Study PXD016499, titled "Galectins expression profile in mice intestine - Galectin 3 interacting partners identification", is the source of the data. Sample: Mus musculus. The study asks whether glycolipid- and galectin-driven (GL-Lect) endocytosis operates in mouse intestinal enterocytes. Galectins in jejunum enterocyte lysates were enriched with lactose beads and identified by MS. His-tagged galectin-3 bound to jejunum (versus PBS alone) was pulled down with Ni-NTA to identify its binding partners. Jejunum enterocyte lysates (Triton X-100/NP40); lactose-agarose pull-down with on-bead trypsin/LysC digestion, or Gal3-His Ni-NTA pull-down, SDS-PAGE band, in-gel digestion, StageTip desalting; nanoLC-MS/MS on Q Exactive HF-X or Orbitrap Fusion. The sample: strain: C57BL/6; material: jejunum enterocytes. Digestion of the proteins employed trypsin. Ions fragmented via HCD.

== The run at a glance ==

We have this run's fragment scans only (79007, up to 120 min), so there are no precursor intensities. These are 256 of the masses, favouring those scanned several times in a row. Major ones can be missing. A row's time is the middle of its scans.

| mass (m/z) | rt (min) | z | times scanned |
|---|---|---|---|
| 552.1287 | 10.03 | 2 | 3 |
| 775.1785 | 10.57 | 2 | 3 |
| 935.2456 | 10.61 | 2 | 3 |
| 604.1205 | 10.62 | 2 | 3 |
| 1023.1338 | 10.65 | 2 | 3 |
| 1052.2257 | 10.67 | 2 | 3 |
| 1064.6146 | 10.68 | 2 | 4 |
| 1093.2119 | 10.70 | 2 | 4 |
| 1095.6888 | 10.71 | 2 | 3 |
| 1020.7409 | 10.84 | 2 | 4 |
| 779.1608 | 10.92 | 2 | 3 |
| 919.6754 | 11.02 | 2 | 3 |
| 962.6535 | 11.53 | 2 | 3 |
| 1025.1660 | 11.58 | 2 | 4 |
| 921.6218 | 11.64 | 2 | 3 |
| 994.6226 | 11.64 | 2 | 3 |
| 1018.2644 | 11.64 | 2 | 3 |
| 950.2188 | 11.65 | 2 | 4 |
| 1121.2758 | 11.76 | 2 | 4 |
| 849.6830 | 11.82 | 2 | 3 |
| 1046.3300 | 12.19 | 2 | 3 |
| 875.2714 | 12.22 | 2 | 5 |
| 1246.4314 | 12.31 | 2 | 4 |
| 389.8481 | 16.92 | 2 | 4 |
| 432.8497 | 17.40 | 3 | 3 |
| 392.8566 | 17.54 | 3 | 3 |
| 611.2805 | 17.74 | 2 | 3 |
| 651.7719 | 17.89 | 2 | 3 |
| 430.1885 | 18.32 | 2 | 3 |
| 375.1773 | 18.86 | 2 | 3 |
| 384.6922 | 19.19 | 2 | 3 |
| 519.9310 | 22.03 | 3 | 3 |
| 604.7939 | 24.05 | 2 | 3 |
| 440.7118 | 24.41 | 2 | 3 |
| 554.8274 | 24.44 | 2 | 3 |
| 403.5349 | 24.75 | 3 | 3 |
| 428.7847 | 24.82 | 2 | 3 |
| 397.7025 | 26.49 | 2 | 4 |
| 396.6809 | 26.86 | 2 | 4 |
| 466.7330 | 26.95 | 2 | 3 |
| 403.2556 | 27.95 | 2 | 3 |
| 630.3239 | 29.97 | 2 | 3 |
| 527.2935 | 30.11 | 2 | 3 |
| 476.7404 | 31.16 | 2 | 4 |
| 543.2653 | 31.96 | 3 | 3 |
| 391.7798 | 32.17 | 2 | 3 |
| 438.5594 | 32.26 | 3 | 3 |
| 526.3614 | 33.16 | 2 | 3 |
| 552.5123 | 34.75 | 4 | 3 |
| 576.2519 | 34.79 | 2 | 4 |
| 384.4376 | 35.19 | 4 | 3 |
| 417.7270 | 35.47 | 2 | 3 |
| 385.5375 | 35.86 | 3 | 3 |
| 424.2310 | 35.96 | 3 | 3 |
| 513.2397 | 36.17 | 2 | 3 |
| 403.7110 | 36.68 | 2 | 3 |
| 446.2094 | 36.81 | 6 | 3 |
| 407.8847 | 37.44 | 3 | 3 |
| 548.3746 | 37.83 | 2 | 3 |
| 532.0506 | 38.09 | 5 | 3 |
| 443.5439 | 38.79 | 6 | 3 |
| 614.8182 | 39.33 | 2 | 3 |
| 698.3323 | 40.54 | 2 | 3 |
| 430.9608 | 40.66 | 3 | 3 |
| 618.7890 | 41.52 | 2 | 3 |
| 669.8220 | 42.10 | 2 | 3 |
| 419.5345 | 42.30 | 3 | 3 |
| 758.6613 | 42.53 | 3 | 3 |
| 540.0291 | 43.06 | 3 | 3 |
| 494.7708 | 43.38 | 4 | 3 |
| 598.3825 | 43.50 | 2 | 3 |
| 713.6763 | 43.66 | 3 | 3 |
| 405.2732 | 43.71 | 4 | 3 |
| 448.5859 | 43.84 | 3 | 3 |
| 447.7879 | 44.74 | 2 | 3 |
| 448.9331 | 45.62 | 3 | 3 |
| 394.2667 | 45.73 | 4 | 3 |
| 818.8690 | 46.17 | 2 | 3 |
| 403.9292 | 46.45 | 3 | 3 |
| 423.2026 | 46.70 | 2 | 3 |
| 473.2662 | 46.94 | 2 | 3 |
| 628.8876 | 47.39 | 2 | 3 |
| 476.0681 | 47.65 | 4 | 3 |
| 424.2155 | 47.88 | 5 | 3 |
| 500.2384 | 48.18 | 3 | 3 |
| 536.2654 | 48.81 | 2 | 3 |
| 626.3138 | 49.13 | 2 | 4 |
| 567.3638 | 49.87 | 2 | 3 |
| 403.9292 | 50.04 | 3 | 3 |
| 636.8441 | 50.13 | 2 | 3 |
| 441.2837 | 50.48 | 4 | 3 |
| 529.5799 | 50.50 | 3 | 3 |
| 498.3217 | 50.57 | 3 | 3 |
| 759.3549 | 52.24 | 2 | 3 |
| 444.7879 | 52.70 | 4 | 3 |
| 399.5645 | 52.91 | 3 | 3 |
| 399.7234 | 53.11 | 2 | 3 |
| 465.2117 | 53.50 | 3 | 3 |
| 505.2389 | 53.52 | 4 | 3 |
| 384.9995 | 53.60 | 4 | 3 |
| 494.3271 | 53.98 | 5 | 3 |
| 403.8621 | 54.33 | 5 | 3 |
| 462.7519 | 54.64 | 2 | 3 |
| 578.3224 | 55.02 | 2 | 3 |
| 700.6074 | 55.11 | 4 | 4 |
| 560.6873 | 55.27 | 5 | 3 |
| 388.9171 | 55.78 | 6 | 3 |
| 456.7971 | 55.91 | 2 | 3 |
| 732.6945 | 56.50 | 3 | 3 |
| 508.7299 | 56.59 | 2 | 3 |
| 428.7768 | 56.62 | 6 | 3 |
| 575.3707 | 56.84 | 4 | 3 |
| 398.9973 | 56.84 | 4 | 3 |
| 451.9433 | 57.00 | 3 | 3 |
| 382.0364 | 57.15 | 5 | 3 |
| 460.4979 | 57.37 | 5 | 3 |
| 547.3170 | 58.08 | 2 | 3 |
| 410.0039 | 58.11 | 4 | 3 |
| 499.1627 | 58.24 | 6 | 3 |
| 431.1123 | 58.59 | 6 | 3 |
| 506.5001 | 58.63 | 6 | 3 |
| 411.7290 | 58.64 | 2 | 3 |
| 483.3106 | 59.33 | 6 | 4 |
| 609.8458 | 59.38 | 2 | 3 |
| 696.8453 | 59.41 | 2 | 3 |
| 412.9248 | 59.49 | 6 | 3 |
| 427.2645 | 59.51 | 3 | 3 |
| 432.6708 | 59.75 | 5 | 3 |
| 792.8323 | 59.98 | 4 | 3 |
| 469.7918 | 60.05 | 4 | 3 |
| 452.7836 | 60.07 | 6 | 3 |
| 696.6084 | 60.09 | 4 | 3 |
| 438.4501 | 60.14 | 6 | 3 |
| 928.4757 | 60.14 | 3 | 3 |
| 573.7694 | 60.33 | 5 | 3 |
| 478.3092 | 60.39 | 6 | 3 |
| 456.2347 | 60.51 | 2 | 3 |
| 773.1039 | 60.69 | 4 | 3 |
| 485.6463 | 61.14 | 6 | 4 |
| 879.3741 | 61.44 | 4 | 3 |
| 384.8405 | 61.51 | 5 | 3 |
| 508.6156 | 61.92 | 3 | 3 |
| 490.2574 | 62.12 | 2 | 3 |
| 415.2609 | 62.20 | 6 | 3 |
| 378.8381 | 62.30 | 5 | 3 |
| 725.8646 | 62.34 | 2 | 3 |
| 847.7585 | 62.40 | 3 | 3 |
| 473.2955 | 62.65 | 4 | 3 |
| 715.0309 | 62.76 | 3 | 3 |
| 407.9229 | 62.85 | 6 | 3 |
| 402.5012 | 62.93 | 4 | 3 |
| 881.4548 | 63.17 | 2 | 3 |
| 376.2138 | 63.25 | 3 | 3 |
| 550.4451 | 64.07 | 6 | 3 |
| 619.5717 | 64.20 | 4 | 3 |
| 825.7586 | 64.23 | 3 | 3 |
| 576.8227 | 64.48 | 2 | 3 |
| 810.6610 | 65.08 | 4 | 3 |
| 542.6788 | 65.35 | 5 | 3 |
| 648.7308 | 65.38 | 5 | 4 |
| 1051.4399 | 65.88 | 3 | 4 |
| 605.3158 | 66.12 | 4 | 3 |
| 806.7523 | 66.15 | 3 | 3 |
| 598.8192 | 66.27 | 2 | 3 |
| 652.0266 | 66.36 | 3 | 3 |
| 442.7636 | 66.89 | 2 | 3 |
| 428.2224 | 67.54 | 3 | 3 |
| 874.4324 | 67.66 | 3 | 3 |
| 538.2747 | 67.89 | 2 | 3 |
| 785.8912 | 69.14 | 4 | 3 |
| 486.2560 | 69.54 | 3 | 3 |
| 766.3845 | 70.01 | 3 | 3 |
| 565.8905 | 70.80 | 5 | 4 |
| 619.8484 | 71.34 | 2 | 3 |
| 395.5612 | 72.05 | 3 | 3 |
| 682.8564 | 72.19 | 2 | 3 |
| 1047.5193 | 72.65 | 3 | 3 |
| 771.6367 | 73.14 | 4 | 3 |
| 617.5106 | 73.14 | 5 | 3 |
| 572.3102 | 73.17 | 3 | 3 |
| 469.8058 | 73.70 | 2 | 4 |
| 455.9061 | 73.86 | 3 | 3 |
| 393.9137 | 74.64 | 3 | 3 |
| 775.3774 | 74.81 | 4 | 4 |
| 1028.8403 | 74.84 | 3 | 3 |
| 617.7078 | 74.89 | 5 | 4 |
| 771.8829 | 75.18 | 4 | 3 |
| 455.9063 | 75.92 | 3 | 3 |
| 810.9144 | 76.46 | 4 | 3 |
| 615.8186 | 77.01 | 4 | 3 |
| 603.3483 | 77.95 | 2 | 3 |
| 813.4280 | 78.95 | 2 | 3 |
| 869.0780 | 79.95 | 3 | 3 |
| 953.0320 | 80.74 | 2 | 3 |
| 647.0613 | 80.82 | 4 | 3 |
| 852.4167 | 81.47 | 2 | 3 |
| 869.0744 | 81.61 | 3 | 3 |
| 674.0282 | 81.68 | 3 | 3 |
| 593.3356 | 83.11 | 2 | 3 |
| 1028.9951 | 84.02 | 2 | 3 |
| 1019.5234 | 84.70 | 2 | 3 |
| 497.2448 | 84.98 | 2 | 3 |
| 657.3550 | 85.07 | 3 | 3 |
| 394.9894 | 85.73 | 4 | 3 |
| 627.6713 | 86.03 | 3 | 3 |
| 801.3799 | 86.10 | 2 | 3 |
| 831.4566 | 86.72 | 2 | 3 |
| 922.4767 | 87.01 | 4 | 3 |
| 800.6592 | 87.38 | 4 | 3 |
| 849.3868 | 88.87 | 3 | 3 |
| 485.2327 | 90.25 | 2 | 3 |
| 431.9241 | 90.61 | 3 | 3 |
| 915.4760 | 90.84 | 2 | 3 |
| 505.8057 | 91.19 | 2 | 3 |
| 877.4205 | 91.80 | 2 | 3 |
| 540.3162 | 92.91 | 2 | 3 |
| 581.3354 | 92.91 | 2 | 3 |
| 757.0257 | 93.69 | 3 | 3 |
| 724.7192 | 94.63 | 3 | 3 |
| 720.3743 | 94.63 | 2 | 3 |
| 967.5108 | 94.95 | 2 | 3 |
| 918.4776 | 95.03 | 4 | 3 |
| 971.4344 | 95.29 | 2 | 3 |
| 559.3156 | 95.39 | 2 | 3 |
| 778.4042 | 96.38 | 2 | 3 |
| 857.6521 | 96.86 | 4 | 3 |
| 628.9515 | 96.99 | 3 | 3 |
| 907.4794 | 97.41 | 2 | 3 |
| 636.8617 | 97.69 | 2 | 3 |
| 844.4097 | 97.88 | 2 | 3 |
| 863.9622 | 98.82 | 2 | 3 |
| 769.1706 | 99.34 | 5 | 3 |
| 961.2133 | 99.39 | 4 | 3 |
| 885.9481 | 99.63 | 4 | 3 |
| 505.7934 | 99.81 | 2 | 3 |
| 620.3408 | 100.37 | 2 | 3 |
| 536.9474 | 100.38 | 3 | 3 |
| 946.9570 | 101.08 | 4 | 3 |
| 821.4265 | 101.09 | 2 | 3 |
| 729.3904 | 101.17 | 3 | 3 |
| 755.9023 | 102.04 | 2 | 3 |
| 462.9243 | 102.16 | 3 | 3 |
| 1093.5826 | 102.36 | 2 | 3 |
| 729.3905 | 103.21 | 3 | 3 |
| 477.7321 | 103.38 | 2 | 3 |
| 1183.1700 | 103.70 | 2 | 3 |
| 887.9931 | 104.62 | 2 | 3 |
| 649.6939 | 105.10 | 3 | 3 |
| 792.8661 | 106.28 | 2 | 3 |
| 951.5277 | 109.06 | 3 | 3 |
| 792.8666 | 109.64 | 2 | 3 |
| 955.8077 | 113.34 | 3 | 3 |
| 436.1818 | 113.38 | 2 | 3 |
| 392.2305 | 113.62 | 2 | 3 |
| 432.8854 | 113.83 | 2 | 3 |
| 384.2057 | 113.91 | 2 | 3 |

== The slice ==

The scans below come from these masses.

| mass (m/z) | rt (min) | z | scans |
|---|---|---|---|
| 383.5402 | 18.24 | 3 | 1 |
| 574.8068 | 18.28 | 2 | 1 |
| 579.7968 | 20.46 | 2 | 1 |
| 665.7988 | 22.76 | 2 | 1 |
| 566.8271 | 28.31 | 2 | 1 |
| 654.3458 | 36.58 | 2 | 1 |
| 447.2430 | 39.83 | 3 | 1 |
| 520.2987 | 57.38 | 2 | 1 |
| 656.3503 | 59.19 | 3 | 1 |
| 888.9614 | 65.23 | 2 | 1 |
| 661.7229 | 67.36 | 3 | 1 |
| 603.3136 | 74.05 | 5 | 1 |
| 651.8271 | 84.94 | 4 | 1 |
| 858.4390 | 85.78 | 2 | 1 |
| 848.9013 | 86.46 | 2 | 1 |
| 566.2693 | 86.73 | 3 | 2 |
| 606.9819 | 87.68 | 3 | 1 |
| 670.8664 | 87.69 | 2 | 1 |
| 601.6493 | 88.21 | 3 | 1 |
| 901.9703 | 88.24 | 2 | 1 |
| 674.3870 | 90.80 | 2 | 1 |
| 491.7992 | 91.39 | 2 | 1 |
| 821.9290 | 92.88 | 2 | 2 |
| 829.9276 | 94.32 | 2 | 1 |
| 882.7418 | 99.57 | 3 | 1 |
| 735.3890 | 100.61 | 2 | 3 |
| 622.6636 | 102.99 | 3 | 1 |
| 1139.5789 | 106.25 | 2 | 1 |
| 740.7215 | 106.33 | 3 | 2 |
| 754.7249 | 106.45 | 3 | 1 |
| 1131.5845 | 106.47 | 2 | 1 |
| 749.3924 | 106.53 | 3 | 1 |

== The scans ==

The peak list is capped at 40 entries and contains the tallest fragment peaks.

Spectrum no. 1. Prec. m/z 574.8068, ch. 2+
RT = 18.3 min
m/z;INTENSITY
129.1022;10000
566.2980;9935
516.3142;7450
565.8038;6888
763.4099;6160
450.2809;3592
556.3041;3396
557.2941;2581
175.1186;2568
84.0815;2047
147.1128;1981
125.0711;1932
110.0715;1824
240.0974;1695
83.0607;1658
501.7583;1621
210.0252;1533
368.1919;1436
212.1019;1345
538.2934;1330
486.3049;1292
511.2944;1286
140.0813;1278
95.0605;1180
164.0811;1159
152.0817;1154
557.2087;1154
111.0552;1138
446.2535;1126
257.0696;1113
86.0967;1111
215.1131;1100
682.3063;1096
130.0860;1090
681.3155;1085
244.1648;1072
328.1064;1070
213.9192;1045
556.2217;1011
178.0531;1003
Peak annotations:
y1 +K	147.1128
y3 +FR	450.2809
y6 +PTD	763.4099
y7(2+) +K	446.2535
b8(2+)	501.7583
y1-H2O	129.1022
y1-NH3	130.0860
b2-H2O	240.0974
b3-H2O	368.1919
b6-H2O	681.3155
b6-NH3	682.3063
precursor-H2O(2+)	565.8038
precursor-NH3(2+)	566.2980
imm(K-NH3)	84.0815
ID: QEKPTDFRK (very high)

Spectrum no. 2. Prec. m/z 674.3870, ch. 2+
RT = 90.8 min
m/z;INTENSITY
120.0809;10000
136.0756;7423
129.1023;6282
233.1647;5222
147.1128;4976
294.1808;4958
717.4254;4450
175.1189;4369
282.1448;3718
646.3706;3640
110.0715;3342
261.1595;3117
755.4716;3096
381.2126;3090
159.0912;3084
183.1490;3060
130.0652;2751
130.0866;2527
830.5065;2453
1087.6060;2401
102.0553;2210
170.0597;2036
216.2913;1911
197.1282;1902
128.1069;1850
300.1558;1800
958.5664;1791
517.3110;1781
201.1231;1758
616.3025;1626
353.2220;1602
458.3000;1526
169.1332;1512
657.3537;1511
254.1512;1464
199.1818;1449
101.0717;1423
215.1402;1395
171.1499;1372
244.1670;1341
Peak annotations:
y1 +R	175.1189
y4 +LQT	517.3110
y6 +SI	717.4254
y7 +L	830.5065
y8 +Q	958.5664
y9 +E	1087.6060
b2 +FL	261.1595
a2	233.1647
imm(Q)	101.0717
imm(E)	102.0553
imm(F)	120.0809
ID: FLEQLSILQTR (very high)

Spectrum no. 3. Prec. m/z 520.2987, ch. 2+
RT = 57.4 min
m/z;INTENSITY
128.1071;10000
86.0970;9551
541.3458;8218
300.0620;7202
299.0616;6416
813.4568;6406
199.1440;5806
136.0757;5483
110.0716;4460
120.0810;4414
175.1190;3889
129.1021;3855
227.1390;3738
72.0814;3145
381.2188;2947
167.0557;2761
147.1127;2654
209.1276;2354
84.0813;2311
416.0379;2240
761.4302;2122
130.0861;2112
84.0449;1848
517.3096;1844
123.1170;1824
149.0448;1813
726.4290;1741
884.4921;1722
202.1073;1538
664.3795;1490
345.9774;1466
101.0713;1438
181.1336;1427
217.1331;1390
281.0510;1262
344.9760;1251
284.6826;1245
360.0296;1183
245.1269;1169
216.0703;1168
Peak annotations:
y1 +R	175.1190
y5	541.3458
y7 +GQ	726.4290
y8 +S	813.4568
y9 +A	884.4921
b2 +[+42.0106]-LA	227.1390
b2-H2O	209.1276
a1	128.1071
a2	199.1440
imm(V)	72.0814
imm(Q-NH3)	84.0449
imm(L/I)	86.0970
imm(Q)	101.0713
ID: [+42.0106]-LASGQPVGLR (moderate)

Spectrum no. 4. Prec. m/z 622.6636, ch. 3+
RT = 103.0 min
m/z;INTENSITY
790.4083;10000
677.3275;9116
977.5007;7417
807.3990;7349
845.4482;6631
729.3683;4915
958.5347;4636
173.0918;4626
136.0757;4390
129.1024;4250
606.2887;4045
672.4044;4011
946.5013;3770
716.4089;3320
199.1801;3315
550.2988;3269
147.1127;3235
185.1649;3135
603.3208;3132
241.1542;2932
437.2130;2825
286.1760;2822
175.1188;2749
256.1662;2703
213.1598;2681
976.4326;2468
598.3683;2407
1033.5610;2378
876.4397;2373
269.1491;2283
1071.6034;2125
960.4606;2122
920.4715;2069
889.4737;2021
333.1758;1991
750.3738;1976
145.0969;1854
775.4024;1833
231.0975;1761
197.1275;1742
Peak annotations:
y1 +K	147.1127
y3 +GE	333.1758
y5 +C[+57.0215]I	606.2887
y6 +A	677.3275
y7 +I	790.4083
y8 +V	889.4737
y9 +G	946.5013
b4	437.2130
b5 +L	550.2988
b7 +AE	750.3738
b8 +G	807.3990
b9 +L	920.4715
b10 +G	977.5007
y1-H2O	129.1024
b6-H2O	603.3208
int VI-CO	185.1649
int VI	213.1598
int ALA	256.1662
ID: [+42.0106]-VSHALAEGLGVIAC[+57.0215]IGEK (low)

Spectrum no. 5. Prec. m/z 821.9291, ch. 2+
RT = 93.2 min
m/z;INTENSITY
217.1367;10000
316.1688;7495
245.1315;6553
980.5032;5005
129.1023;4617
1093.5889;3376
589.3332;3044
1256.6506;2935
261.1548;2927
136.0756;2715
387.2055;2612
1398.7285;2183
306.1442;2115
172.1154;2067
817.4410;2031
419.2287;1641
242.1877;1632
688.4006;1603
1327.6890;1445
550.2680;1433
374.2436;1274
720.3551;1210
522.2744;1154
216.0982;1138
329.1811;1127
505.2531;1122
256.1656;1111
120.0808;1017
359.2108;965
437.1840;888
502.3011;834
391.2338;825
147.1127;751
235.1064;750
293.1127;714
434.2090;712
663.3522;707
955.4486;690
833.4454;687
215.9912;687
Peak annotations:
y2 +KN	261.1548
y3 +L	374.2436
y4 +Q	502.3011
y5 +S	589.3332
y6 +V	688.4006
y7 +E	817.4410
y8 +Y	980.5032
y9 +L	1093.5889
y10 +Y	1256.6506
y11 +A	1327.6890
y12 +A	1398.7285
b2 +ML	245.1315
b3 +A	316.1688
b4 +A	387.2055
b5 +Y	550.2680
b6 +L	663.3522
a2	217.1367
a4	359.2108
a5	522.2744
int SQ	216.0982
int AY	235.1064
int LK	242.1877
int LAA	256.1656
int YE	293.1127
int AAY	306.1442
int SQL	329.1811
int LAAY	419.2287
imm(Y)	136.0756
ID: MLAAYLYEVSQLKN (very high)

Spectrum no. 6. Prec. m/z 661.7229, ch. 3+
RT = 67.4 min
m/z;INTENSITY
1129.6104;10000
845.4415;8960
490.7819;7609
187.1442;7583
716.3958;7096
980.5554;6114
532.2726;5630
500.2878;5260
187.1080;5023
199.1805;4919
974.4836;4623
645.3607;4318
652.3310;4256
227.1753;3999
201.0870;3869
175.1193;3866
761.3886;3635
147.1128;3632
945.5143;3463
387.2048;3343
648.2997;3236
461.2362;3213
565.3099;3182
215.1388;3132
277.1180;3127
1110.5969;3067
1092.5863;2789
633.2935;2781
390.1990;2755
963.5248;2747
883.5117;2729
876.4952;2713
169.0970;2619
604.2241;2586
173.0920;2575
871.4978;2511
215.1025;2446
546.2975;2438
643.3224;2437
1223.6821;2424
Peak annotations:
y1 +K	147.1128
y9	1129.6104
y9(2+)	565.3099
y15(2+)	871.4978
ID: KLPAFALIPIHQLQHEK (low)

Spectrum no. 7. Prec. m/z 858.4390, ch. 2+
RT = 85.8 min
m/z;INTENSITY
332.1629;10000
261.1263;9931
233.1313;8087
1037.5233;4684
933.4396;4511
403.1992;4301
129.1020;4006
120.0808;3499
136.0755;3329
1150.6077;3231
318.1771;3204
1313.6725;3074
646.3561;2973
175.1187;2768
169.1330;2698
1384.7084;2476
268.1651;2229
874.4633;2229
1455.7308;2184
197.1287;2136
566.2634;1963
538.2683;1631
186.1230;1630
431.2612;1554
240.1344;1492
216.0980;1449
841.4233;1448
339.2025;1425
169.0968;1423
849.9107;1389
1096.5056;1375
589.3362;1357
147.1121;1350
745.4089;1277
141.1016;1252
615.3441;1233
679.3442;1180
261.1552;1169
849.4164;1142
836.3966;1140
Peak annotations:
y2 +K[+57.0215]N	318.1771
y3 +L	431.2612
y5 +SQ	646.3561
y7 +EV	874.4633
y8 +Y	1037.5233
y9 +L	1150.6077
y10 +Y	1313.6725
y11 +A	1384.7084
b2 +M[+15.9949]L	261.1263
b3 +A	332.1629
b4 +A	403.1992
b5 +Y	566.2634
b6 +L	679.3442
b2-CH4SO	197.1287
b3-CH4SO	268.1651
b4-CH4SO	339.2025
a2	233.1313
a5	538.2683
int SQ	216.0980
imm(Y)	136.0755
ID: M[+15.9949]LAAYLYEVSQLK[+57.0215]N (moderate)

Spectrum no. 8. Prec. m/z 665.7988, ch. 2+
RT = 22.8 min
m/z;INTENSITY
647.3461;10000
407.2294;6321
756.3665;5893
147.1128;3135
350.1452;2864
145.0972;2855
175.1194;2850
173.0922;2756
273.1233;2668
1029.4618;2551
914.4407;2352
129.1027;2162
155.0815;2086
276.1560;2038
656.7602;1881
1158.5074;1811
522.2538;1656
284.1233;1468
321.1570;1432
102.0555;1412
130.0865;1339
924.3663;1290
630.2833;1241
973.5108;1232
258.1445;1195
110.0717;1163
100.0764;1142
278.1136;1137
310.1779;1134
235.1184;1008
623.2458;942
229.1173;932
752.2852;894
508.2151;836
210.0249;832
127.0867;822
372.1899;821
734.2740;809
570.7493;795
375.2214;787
Peak annotations:
y1 +K	147.1128
y2 +Y	310.1779
y3 +P	407.2294
y4 +D	522.2538
y6 +PH	756.3665
y8 +GT	914.4407
y9 +D	1029.4618
y10 +E	1158.5074
y11(2+) +T	630.2833
b2 +AT	173.0922
b9	924.3663
y1-H2O	129.1027
y1-NH3	130.0865
y10-H2O(2+)	570.7493
b2-H2O	155.0815
b3-H2O	284.1233
a2	145.0972
int PH	235.1184
int PHD	350.1452
imm(E)	102.0555
imm(H)	110.0717
ID: ATEDGTPHDPYK (very high)

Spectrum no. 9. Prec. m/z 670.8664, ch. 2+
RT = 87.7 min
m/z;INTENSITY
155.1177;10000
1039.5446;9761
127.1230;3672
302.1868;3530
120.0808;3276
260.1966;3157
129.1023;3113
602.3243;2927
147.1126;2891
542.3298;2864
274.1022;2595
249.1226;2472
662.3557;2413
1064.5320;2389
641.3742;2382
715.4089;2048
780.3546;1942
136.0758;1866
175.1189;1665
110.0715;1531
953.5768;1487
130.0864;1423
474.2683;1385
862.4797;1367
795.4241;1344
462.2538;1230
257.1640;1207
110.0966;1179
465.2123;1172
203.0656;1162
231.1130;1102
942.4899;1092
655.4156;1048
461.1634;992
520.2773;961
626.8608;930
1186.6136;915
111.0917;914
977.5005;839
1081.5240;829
Peak annotations:
y1 +K	147.1126
y2 +L	260.1966
y4 +SD	462.2538
y7 +GYI	795.4241
y8 +F	942.4899
y9 +P	1039.5446
y9(2+)	520.2773
y10 +F	1186.6136
b1 +[+26.0157]-K	155.1177
b2 +F	302.1868
b9	1081.5240
y1-H2O	129.1023
y1-NH3	130.0864
a1	127.1230
precursor-NH3(2+)	662.3557
int SD	203.0656
int PFGY	465.2123
imm(F)	120.0808
imm(Y)	136.0758
ID: [+26.0157]-KFPFGYISDLK (high)

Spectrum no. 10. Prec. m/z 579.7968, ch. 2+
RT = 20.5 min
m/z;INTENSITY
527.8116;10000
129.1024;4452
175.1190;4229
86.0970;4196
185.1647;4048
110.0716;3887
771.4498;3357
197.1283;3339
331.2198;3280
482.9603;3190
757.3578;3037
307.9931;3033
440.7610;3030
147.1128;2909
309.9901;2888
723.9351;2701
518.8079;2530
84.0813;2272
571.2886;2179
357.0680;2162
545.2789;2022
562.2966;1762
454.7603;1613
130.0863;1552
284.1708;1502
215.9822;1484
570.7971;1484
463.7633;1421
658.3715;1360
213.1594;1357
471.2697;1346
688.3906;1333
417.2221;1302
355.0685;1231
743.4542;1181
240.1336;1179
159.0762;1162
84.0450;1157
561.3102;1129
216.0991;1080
Peak annotations:
y1 +R	175.1190
y2 +R	331.2198
b2 +SA	159.0762
precursor-H2O(2+)	570.7971
precursor-NH3(2+)	571.2886
imm(E-H2O)	84.0450
imm(L/I)	86.0970
ID: SASQLEPDRR (high)

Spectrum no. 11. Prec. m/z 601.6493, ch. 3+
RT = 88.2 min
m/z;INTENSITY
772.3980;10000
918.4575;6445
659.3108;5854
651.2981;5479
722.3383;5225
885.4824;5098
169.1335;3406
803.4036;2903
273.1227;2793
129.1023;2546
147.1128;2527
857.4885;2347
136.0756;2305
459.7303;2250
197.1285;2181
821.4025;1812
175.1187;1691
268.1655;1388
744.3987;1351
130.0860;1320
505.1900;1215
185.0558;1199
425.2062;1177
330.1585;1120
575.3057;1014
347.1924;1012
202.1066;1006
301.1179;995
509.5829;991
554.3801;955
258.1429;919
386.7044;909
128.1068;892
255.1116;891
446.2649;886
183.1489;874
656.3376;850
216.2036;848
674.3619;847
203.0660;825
Peak annotations:
y1 +K	147.1128
y3 +YD	425.2062
y5 +PE	651.2981
y6 +A	722.3383
y7 +V	821.4025
y8 +P	918.4575
y8(2+)	459.7303
b5	659.3108
b5(2+)	330.1585
b6 +I	772.3980
b6(2+)	386.7044
b7 +I	885.4824
y1-H2O	129.1023
y1-NH3	130.0860
y7-H2O	803.4036
a6	744.3987
a7	857.4885
int PV-CO	169.1335
int PV	197.1285
int PVA	268.1655
int PEYD	505.1900
imm(Y)	136.0756
ID: [+26.0157]-FAREEIIPVAPEYDK (moderate)

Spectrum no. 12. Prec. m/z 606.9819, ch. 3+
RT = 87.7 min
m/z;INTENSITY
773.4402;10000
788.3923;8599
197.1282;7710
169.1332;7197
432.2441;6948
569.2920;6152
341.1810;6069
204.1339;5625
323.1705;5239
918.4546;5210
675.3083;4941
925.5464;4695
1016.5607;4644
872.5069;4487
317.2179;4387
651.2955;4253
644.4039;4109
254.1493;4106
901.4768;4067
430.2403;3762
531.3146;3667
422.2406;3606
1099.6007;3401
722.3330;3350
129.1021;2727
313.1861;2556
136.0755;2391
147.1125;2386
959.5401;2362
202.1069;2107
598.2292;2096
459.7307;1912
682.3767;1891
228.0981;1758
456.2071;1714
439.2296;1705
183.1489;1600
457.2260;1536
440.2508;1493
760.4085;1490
Peak annotations:
y1 +K	147.1125
y5	651.2955
y6 +A	722.3330
y8 +PV	918.4546
y8(2+)	459.7307
b5	675.3083
b6 +I	788.3923
b7 +I	901.4768
y1-H2O	129.1021
imm(Y)	136.0755
ID: [+42.0106]-FAREEIIPVAPEYDK (very low)

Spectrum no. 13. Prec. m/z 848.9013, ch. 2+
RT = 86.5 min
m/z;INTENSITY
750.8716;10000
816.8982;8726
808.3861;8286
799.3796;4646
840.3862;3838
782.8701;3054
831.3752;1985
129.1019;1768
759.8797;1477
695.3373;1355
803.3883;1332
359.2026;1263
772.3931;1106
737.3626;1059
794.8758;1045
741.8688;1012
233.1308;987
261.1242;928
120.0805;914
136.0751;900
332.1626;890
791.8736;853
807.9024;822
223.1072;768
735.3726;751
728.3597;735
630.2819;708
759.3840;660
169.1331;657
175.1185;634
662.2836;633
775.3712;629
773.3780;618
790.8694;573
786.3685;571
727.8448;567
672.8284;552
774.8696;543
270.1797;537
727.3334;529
Peak annotations: -
ID: unknown

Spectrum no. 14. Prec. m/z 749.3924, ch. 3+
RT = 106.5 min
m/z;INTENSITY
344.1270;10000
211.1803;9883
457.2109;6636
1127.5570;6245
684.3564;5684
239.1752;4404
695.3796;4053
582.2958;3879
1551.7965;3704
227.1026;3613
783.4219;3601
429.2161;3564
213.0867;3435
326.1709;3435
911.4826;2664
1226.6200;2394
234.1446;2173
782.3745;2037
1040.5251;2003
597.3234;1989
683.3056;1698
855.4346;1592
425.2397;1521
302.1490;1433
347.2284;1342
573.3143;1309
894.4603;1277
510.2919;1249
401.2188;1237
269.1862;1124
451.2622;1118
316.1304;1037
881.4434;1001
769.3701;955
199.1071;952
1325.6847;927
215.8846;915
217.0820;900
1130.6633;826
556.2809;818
Peak annotations:
y2 +SK	234.1446
y3 +L	347.2284
y4 +Y	510.2919
y5 +S	597.3234
y6 +S	684.3564
y7 +V	783.4219
y8 +Q	911.4826
y9 +E	1040.5251
y10 +S	1127.5570
y11 +V	1226.6200
y12 +V	1325.6847
y14 +PE	1551.7965
b2 +[+26.0157]-LV	239.1752
b5 +PDM	582.2958
b6 +I	695.3796
y8-NH3	894.4603
a2	211.1803
int PE-CO	199.1071
int PD	213.0867
int SE	217.0820
int PE	227.1026
int PEV	326.1709
int PDM	344.1270
int PEVV	425.2397
int PDMI	457.2109
int PDMIPE	683.3056
ID: [+26.0157]-LVPDMIPEVVSEQVSSYLSK (high)

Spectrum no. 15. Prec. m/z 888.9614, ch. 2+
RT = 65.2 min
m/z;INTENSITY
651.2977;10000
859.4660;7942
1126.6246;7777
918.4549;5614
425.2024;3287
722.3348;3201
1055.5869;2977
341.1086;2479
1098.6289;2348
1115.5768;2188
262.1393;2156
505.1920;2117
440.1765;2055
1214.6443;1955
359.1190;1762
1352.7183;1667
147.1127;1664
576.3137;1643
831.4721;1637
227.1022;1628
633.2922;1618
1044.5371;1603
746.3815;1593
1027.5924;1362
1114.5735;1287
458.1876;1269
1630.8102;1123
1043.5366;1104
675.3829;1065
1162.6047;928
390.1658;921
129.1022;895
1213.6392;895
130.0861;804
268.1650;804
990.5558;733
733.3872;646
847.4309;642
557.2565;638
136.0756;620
Peak annotations:
y1 +K	147.1127
y2 +D	262.1393
y3 +Y	425.2024
y5 +PE	651.2977
y6 +A	722.3348
y8 +PV	918.4549
b5	633.2922
b6 +I	746.3815
b7 +I	859.4660
b9 +PV	1055.5869
b10 +A	1126.6246
b12 +PE	1352.7183
b14 +YD	1630.8102
y1-H2O	129.1022
y1-NH3	130.0861
a7	831.4721
a9	1027.5924
a10	1098.6289
int PE	227.1022
int PVA	268.1650
int PEY	390.1658
int PEYD	505.1920
imm(Y)	136.0756
ID: FAREEIIPVAPEYDK (very high)

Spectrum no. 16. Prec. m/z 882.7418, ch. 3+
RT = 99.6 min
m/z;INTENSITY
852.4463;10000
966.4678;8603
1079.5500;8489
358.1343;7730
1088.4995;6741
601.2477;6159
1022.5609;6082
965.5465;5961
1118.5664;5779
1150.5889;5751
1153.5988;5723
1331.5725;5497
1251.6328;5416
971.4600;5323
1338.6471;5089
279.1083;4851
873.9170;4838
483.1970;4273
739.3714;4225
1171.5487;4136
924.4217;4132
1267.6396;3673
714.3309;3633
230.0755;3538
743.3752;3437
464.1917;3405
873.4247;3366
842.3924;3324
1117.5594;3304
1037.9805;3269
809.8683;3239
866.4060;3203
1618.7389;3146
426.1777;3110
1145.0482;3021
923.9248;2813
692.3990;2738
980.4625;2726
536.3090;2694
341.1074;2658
Peak annotations:
y3 +C[+57.0215]ER	464.1917
y4 +H	601.2477
y5 +L	714.3309
y6 +Q	842.3924
y9 +SLE	1171.5487
y10 +C[+57.0215]	1331.5725
y13 +SSL	1618.7389
y13(2+)	809.8683
y14(2+) +L	866.4060
y15(2+) +D	923.9248
y16(2+) +L	980.4625
y17(2+) +D	1037.9805
y18(2+) +T	1088.4995
y19(2+) +L	1145.0482
b2 +DN	230.0755
b3 +Q	358.1343
y16-H2O(2+)	971.4600
b3-NH3	341.1074
y15(2+) isotope	924.4217
ID: DNQLTDLDLSSLC[+57.0215]SLEQLHC[+57.0215]ER (very high)

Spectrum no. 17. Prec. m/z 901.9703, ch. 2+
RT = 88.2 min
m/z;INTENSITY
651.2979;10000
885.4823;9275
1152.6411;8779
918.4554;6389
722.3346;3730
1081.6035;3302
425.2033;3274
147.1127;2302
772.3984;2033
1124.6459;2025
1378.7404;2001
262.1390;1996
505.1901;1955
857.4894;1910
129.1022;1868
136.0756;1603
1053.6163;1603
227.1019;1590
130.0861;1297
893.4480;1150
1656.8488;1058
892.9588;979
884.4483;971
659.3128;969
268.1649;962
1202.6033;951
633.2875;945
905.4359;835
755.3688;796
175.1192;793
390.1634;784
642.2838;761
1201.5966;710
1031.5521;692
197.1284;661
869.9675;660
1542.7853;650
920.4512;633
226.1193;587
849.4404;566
Against scan 15, this peptide measures about 26.02 Da heavier. Shared peaks include scan 15's y1, y2, y3, y5, y6 and y8. Moved by the same mass: scan 15's b5 to 659.3128, b6 to 772.3984, b7 to 885.4823, b9 to 1081.6035, b10 to 1152.6411.
Peak annotations:
y1 +K	147.1127
y2 +D	262.1390
y3 +Y	425.2033
y5 +PE	651.2979
y6 +A	722.3346
y8 +PV	918.4554
b5	659.3128
b6 +I	772.3984
b7 +I	885.4823
b9 +PV	1081.6035
b10 +A	1152.6411
b12 +PE	1378.7404
y1-H2O	129.1022
y1-NH3	130.0861
y5-H2O	633.2875
b5-NH3	642.2838
b6-NH3	755.3688
a7	857.4894
a10	1124.6459
precursor-H2O(2+)	892.9588
precursor-NH3(2+)	893.4480
int PV	197.1284
int PE	227.1019
int PVA	268.1649
int PEY	390.1634
int PEYD	505.1901
imm(Y)	136.0756
ID: [+26.0157]-FAREEIIPVAPEYDK (moderate)

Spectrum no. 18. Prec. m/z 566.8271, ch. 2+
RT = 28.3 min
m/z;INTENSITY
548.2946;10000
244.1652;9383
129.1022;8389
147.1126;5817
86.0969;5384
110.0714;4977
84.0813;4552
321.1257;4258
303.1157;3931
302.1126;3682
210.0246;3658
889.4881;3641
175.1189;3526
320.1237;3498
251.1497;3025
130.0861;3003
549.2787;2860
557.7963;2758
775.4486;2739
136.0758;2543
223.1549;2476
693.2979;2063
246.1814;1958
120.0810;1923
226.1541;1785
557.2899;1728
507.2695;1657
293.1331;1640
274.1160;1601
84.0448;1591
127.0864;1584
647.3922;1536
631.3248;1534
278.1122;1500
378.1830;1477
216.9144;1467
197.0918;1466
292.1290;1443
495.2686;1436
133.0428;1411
Peak annotations:
y1 +K	147.1126
y2 +P	244.1652
b5	647.3922
b6 +Q	775.4486
b7 +N	889.4881
y1-H2O	129.1022
y1-NH3	130.0861
y2-H2O	226.1541
imm(Q-NH3)	84.0448
imm(K-NH3)	84.0813
imm(L/I)	86.0969
imm(Y)	136.0758
ID: RITYLQNPK (very high)

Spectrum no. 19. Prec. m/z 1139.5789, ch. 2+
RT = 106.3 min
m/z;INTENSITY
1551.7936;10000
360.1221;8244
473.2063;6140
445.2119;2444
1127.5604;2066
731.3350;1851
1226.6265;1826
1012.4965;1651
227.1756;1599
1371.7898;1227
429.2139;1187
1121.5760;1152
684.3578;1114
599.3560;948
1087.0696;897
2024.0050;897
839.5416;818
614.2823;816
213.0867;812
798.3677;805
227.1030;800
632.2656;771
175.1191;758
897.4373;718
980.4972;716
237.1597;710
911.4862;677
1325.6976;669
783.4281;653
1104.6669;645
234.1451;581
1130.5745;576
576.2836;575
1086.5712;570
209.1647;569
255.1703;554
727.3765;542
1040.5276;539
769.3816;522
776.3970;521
Against scan 14, the neutral mass is about 31.99 Da heavier. Shared peaks include that scan's y6, y7, y8, y9, y10, y11, y12 and y14. Shifted by that mass: that scan's b5 to 614.2823, b6 to 727.3765.
Peak annotations:
y2 +SK	234.1451
y6	684.3578
y7 +V	783.4281
y8 +Q	911.4862
y9 +E	1040.5276
y10 +S	1127.5604
y11 +V	1226.6265
y12 +V	1325.6976
y14 +PE	1551.7936
y14(2+)	776.3970
y18	2024.0050
y18(2+)	1012.4965
b2 +[+42.0106]-LV	255.1703
b5 +PDM[+15.9949]	614.2823
b6 +I	727.3765
y18-CH4SO(2+)	980.4972
b2-H2O	237.1597
a2	227.1756
precursor-H2O(2+)	1130.5745
int PD	213.0867
int PE	227.1030
int PDM[+15.9949]	360.1221
int PDM[+15.9949]I	473.2063
ID: [+42.0106]-LVPDM[+15.9949]IPEVVSEQVSSYLSK (moderate)

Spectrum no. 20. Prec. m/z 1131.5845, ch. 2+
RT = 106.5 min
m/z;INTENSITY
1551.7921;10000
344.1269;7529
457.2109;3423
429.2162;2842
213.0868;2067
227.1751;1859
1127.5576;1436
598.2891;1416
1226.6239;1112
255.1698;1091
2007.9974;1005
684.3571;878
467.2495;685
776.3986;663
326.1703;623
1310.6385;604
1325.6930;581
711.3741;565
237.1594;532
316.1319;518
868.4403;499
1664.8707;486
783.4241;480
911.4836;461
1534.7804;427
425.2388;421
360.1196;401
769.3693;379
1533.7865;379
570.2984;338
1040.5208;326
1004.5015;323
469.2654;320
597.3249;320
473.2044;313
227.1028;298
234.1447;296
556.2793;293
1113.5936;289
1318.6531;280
Compared with scan 14, this peptide measures about 16.00 Da heavier. The peaks in common include that scan's y6, y7, y8, y9, y10, y11, y12 and y14. Shifted by that mass: that scan's b2 to 255.1698, b5 to 598.2891, b6 to 711.3741.
Peak annotations:
y2 +SK	234.1447
y5 +SYL	597.3249
y6 +S	684.3571
y7 +V	783.4241
y8 +Q	911.4836
y9 +E	1040.5208
y10 +S	1127.5576
y11 +V	1226.6239
y12 +V	1325.6930
y14 +PE	1551.7921
y14(2+)	776.3986
y15 +I	1664.8707
y18 +PDM	2007.9974
y18(2+)	1004.5015
b2 +[+42.0106]-LV	255.1698
b4 +PD	467.2495
b5 +M	598.2891
b6 +I	711.3741
y14-H2O	1533.7865
b2-H2O	237.1594
a2	227.1751
a5	570.2984
int PD	213.0868
int PE	227.1028
int PEV	326.1703
int PDM	344.1269
int PEVV	425.2388
int PDMI	457.2109
y14-H2O isotope	1534.7804
ID: [+42.0106]-LVPDMIPEVVSEQVSSYLSK (high)

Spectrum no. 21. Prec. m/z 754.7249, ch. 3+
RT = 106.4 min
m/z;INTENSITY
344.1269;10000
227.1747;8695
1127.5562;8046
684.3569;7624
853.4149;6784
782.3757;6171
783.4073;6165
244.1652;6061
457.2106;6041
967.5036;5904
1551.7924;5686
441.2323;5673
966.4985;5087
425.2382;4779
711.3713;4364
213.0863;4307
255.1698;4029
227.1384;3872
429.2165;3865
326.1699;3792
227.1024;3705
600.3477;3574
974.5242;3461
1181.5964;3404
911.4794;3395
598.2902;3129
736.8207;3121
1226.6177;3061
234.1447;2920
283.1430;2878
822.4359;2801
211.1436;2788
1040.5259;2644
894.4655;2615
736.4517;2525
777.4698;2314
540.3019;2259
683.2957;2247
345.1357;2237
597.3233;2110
Same neutral mass as scan 20, in a different charge state and at about the same time. Recurring here: scan 20's y2, y5, y6, y8, y9, y10, y11 and y14.
Peak annotations:
y2 +SK	234.1447
y5 +SYL	597.3233
y6 +S	684.3569
y8 +QV	911.4794
y9 +E	1040.5259
y10 +S	1127.5562
y11 +V	1226.6177
y14 +PEV	1551.7924
b2 +[+42.0106]-LV	255.1698
b5 +PDM	598.2902
b6 +I	711.3713
a2	227.1747
int PEV	326.1699
int PDM	344.1269
int PEVV	425.2382
int PDMI	457.2106
ID: [+42.0106]-LVPDMIPEVVSEQVSSYLSK (high)

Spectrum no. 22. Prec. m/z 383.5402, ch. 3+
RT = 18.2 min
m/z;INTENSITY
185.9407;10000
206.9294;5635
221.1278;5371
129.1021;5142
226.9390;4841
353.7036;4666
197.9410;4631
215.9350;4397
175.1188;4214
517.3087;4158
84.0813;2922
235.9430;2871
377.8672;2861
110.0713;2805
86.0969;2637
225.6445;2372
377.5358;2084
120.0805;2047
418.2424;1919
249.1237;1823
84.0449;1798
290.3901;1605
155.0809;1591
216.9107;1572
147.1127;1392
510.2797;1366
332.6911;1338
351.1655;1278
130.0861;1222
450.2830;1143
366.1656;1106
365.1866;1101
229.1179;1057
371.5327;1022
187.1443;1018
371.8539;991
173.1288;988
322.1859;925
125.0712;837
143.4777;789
Peak annotations:
y1 +K	147.1127
y3 +FR	450.2830
y3(2+)	225.6445
y1-H2O	129.1021
y1-NH3	130.0861
precursor-H2O(3+)	377.5358
precursor-NH3(3+)	377.8672
imm(E-H2O)	84.0449
imm(K-NH3)	84.0813
imm(F)	120.0805
ID: QEKPTDFRK (moderate)

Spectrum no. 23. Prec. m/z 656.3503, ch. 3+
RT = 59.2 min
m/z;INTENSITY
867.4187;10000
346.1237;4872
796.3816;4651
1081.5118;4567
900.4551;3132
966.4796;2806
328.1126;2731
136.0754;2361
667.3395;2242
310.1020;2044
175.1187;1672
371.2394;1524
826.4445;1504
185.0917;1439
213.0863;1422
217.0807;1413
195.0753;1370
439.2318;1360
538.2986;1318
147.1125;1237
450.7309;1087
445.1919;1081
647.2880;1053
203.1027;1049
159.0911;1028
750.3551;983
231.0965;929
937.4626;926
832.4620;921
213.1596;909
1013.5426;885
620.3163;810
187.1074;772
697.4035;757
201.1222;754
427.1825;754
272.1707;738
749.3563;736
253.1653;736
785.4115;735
Peak annotations: -
ID: not identified

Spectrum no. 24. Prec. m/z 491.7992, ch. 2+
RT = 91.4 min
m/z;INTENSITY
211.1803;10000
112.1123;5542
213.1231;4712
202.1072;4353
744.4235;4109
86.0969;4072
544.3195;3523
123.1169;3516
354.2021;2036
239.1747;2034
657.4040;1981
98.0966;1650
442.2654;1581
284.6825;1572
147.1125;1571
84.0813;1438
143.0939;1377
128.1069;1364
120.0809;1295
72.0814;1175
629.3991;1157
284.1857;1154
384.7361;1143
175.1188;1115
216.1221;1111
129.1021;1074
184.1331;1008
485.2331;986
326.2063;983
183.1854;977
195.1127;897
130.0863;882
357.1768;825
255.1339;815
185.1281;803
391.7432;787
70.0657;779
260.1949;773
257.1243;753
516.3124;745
Peak annotations:
y1 +K	147.1125
y2 +I	260.1949
y4 +QQ	516.3124
y5 +L	629.3991
y6 +D	744.4235
b2 +[+26.0157]-VL	239.1747
b3 +D	354.2021
y1-H2O	129.1021
y1-NH3	130.0863
a1	98.0966
a2	211.1803
a3	326.2063
int QQ	257.1243
int DLQ	357.1768
int DLQQ	485.2331
imm(V)	72.0814
imm(K-NH3)	84.0813
imm(L/I)	86.0969
ID: [+26.0157]-VLDLQQIK (low)

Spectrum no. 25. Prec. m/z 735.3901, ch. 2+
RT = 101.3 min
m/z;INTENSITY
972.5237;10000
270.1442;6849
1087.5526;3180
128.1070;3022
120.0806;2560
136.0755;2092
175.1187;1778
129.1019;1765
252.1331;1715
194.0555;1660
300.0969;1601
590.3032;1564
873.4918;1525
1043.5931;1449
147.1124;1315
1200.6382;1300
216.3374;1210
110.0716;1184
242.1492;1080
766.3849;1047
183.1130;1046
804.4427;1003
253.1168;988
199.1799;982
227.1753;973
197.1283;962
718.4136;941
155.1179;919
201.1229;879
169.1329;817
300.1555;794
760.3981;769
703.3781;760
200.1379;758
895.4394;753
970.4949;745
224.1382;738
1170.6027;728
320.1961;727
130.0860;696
Peak annotations:
y1 +R	175.1187
y4 +TWQ	590.3032
y8	972.5237
y9 +D	1087.5526
y10 +I	1200.6382
b2 +[+42.0106]-LN	270.1442
b2-H2O	252.1331
b2-NH3	253.1168
a1	128.1070
a2	242.1492
ID: [+42.0106]-LNIDPATITWQR (moderate)

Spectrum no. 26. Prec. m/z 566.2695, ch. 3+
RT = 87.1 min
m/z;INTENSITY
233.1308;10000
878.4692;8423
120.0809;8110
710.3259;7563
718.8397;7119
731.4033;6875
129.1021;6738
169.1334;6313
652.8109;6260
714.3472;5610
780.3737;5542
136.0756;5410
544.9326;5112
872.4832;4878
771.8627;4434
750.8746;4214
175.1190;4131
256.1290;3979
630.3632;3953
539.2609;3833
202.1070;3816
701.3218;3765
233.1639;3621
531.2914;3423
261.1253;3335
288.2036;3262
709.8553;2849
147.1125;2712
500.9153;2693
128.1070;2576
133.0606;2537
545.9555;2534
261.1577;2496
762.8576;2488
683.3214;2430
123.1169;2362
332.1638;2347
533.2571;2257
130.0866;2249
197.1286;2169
Peak annotations: -
ID: not identified

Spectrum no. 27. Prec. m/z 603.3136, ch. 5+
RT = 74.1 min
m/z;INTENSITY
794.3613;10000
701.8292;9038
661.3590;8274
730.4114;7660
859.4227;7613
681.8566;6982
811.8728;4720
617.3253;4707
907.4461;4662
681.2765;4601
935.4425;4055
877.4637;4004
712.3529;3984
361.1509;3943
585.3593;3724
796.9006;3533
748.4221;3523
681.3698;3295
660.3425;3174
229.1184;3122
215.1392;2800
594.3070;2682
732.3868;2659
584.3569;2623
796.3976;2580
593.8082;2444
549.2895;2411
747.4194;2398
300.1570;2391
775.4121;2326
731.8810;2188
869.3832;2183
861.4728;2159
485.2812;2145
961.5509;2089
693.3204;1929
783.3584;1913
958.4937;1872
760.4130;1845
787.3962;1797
Peak annotations:
y6	617.3253
y7 +L	730.4114
b2 +EV	229.1184
b3 +A	300.1570
y5-NH3	485.2812
ID: EVATRPLTQDLLKHEDC[+57.0215]YILDQGGLK (low)

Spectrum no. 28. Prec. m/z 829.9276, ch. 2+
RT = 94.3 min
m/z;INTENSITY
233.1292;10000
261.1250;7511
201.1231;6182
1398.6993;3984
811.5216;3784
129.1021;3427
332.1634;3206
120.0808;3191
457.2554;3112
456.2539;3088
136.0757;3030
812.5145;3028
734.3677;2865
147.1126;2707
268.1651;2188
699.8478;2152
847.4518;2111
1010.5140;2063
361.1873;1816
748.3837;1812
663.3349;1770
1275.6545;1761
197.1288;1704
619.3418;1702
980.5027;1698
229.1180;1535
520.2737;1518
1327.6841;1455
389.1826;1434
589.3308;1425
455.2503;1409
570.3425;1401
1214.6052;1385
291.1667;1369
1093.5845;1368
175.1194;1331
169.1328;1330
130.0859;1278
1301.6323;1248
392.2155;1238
Compared with scan 5, this peptide measures about 16.00 Da heavier. Shared peaks include scan 5's y5, y8, y9 and y11. Shifted by that mass: scan 5's b2 to 261.1250, b3 to 332.1634.
Peak annotations:
y5	589.3308
y8 +YEV	980.5027
y9 +L	1093.5845
y11 +AY	1327.6841
b2 +M[+15.9949]L	261.1250
b3 +A	332.1634
b12	1398.6993
b2-CH4SO	197.1288
b3-CH4SO	268.1651
a2	233.1292
imm(Y)	136.0757
ID: M[+15.9949]LAAYLYEVSQLKN (high)

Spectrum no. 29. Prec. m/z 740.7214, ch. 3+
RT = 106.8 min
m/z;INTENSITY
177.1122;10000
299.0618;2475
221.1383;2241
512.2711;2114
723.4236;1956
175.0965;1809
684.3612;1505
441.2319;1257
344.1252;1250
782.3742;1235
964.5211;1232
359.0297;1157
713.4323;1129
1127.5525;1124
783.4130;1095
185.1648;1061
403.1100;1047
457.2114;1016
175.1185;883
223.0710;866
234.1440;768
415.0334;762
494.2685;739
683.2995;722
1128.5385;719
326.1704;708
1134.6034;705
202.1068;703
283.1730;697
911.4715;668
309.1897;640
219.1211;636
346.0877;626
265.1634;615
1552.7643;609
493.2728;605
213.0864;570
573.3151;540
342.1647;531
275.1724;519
Compared with scan 14, this peptide measures about 26.01 Da lighter. The peaks in common include that scan's y2, y6, y7, y8 and y10.
Peak annotations:
y2 +SK	234.1440
y6	684.3612
y7 +V	783.4130
y8 +Q	911.4715
y10 +SE	1127.5525
y4-NH3	493.2728
a2	185.1648
ID: LVPDMIPEVVSEQVSSYLSK (high)

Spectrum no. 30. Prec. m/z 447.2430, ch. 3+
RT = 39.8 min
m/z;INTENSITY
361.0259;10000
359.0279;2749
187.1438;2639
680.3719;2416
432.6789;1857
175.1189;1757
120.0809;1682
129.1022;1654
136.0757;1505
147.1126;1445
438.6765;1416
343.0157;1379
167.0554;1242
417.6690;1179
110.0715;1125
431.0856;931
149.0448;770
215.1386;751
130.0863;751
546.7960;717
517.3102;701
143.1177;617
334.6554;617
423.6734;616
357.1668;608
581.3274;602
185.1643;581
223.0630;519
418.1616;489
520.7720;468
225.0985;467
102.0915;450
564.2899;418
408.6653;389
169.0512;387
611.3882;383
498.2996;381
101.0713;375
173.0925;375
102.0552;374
Peak annotations:
y1 +K	147.1126
y3(2+) +LL	187.1438
y9(2+)	520.7720
y10(2+) +S	564.2899
y1-H2O	129.1022
y1-NH3	130.0863
a2	185.1643
imm(Q)	101.0713
imm(H)	110.0715
ID: VLSHQDDTALLK (low)

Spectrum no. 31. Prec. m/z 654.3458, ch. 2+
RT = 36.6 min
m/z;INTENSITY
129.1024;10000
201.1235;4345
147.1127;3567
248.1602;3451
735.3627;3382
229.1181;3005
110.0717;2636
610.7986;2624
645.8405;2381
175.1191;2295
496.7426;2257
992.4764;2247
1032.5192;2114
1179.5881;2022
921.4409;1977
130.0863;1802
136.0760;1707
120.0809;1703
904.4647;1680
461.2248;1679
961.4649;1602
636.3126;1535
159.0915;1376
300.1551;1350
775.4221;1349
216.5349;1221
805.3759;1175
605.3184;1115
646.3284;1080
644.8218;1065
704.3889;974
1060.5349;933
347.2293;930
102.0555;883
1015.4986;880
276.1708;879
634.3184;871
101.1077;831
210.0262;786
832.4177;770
Peak annotations:
y1 +K	147.1127
y2 +T	248.1602
y3 +V	347.2293
y5 +EE	605.3184
y6 +V	704.3889
y7 +A	775.4221
y8 +E	904.4647
y9 +Q	1032.5192
y10 +F	1179.5881
b2 +KF	276.1708
b7	832.4177
b8 +E	961.4649
b9 +V	1060.5349
y1-H2O	129.1024
y1-NH3	130.0863
y9-NH3	1015.4986
a1	101.1077
precursor-NH3(2+)	645.8405
int EAV	300.1551
imm(E)	102.0555
imm(F)	120.0809
ID: KFQEAVEEVTK (very high)

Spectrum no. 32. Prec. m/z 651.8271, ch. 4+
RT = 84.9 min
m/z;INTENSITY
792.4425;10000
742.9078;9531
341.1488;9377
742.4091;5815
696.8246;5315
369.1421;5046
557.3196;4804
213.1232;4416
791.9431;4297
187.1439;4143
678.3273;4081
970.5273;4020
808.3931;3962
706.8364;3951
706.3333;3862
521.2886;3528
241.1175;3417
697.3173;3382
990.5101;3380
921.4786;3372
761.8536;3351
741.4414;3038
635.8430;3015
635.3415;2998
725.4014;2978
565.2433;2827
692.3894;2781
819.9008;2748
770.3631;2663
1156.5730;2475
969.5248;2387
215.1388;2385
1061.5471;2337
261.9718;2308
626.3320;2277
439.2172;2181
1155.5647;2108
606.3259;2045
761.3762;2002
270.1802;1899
Peak annotations: -
ID: unknown

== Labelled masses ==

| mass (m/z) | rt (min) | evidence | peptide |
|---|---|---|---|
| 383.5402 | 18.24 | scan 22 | QEKPTDFRK (uncertain) |
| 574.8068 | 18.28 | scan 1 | QEKPTDFRK |
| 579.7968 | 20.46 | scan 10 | SASQLEPDRR |
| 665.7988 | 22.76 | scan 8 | ATEDGTPHDPYK |
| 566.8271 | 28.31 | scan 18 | RITYLQNPK |
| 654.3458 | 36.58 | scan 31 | KFQEAVEEVTK |
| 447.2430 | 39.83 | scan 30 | VLSHQDDTALLK (uncertain) |
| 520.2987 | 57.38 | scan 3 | [+42.0106]-LASGQPVGLR (uncertain) |
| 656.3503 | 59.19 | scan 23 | no label |
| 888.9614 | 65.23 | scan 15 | FAREEIIPVAPEYDK |
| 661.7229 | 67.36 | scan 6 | KLPAFALIPIHQLQHEK (uncertain) |
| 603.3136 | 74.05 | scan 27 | EVATRPLTQDLLKHEDC[+57.0215]YILDQGGLK (uncertain) |
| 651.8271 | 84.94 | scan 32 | no label |
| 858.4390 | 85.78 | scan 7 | M[+15.9949]LAAYLYEVSQLK[+57.0215]N (uncertain) |
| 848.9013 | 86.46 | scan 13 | no label |
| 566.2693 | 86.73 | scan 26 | no label |
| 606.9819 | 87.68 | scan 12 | [+42.0106]-FAREEIIPVAPEYDK (only a guess) |
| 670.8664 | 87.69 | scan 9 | [+26.0157]-KFPFGYISDLK |
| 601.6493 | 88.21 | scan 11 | [+26.0157]-FAREEIIPVAPEYDK (uncertain) |
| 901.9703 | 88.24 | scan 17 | [+26.0157]-FAREEIIPVAPEYDK (uncertain) |
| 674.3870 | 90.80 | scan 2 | FLEQLSILQTR |
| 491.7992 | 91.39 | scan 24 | [+26.0157]-VLDLQQIK (uncertain) |
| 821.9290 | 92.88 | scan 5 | MLAAYLYEVSQLKN |
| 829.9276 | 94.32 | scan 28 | M[+15.9949]LAAYLYEVSQLKN |
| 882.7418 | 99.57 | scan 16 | DNQLTDLDLSSLC[+57.0215]SLEQLHC[+57.0215]ER |
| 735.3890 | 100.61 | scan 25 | [+42.0106]-LNIDPATITWQR (uncertain) |
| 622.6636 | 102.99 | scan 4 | [+42.0106]-VSHALAEGLGVIAC[+57.0215]IGEK (only a guess) |
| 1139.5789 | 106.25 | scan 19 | [+42.0106]-LVPDM[+15.9949]IPEVVSEQVSSYLSK (uncertain) |
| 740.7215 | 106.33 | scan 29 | LVPDMIPEVVSEQVSSYLSK |
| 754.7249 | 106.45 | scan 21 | [+42.0106]-LVPDMIPEVVSEQVSSYLSK |
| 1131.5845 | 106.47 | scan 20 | [+42.0106]-LVPDMIPEVVSEQVSSYLSK |
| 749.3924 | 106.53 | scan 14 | [+26.0157]-LVPDMIPEVVSEQVSSYLSK |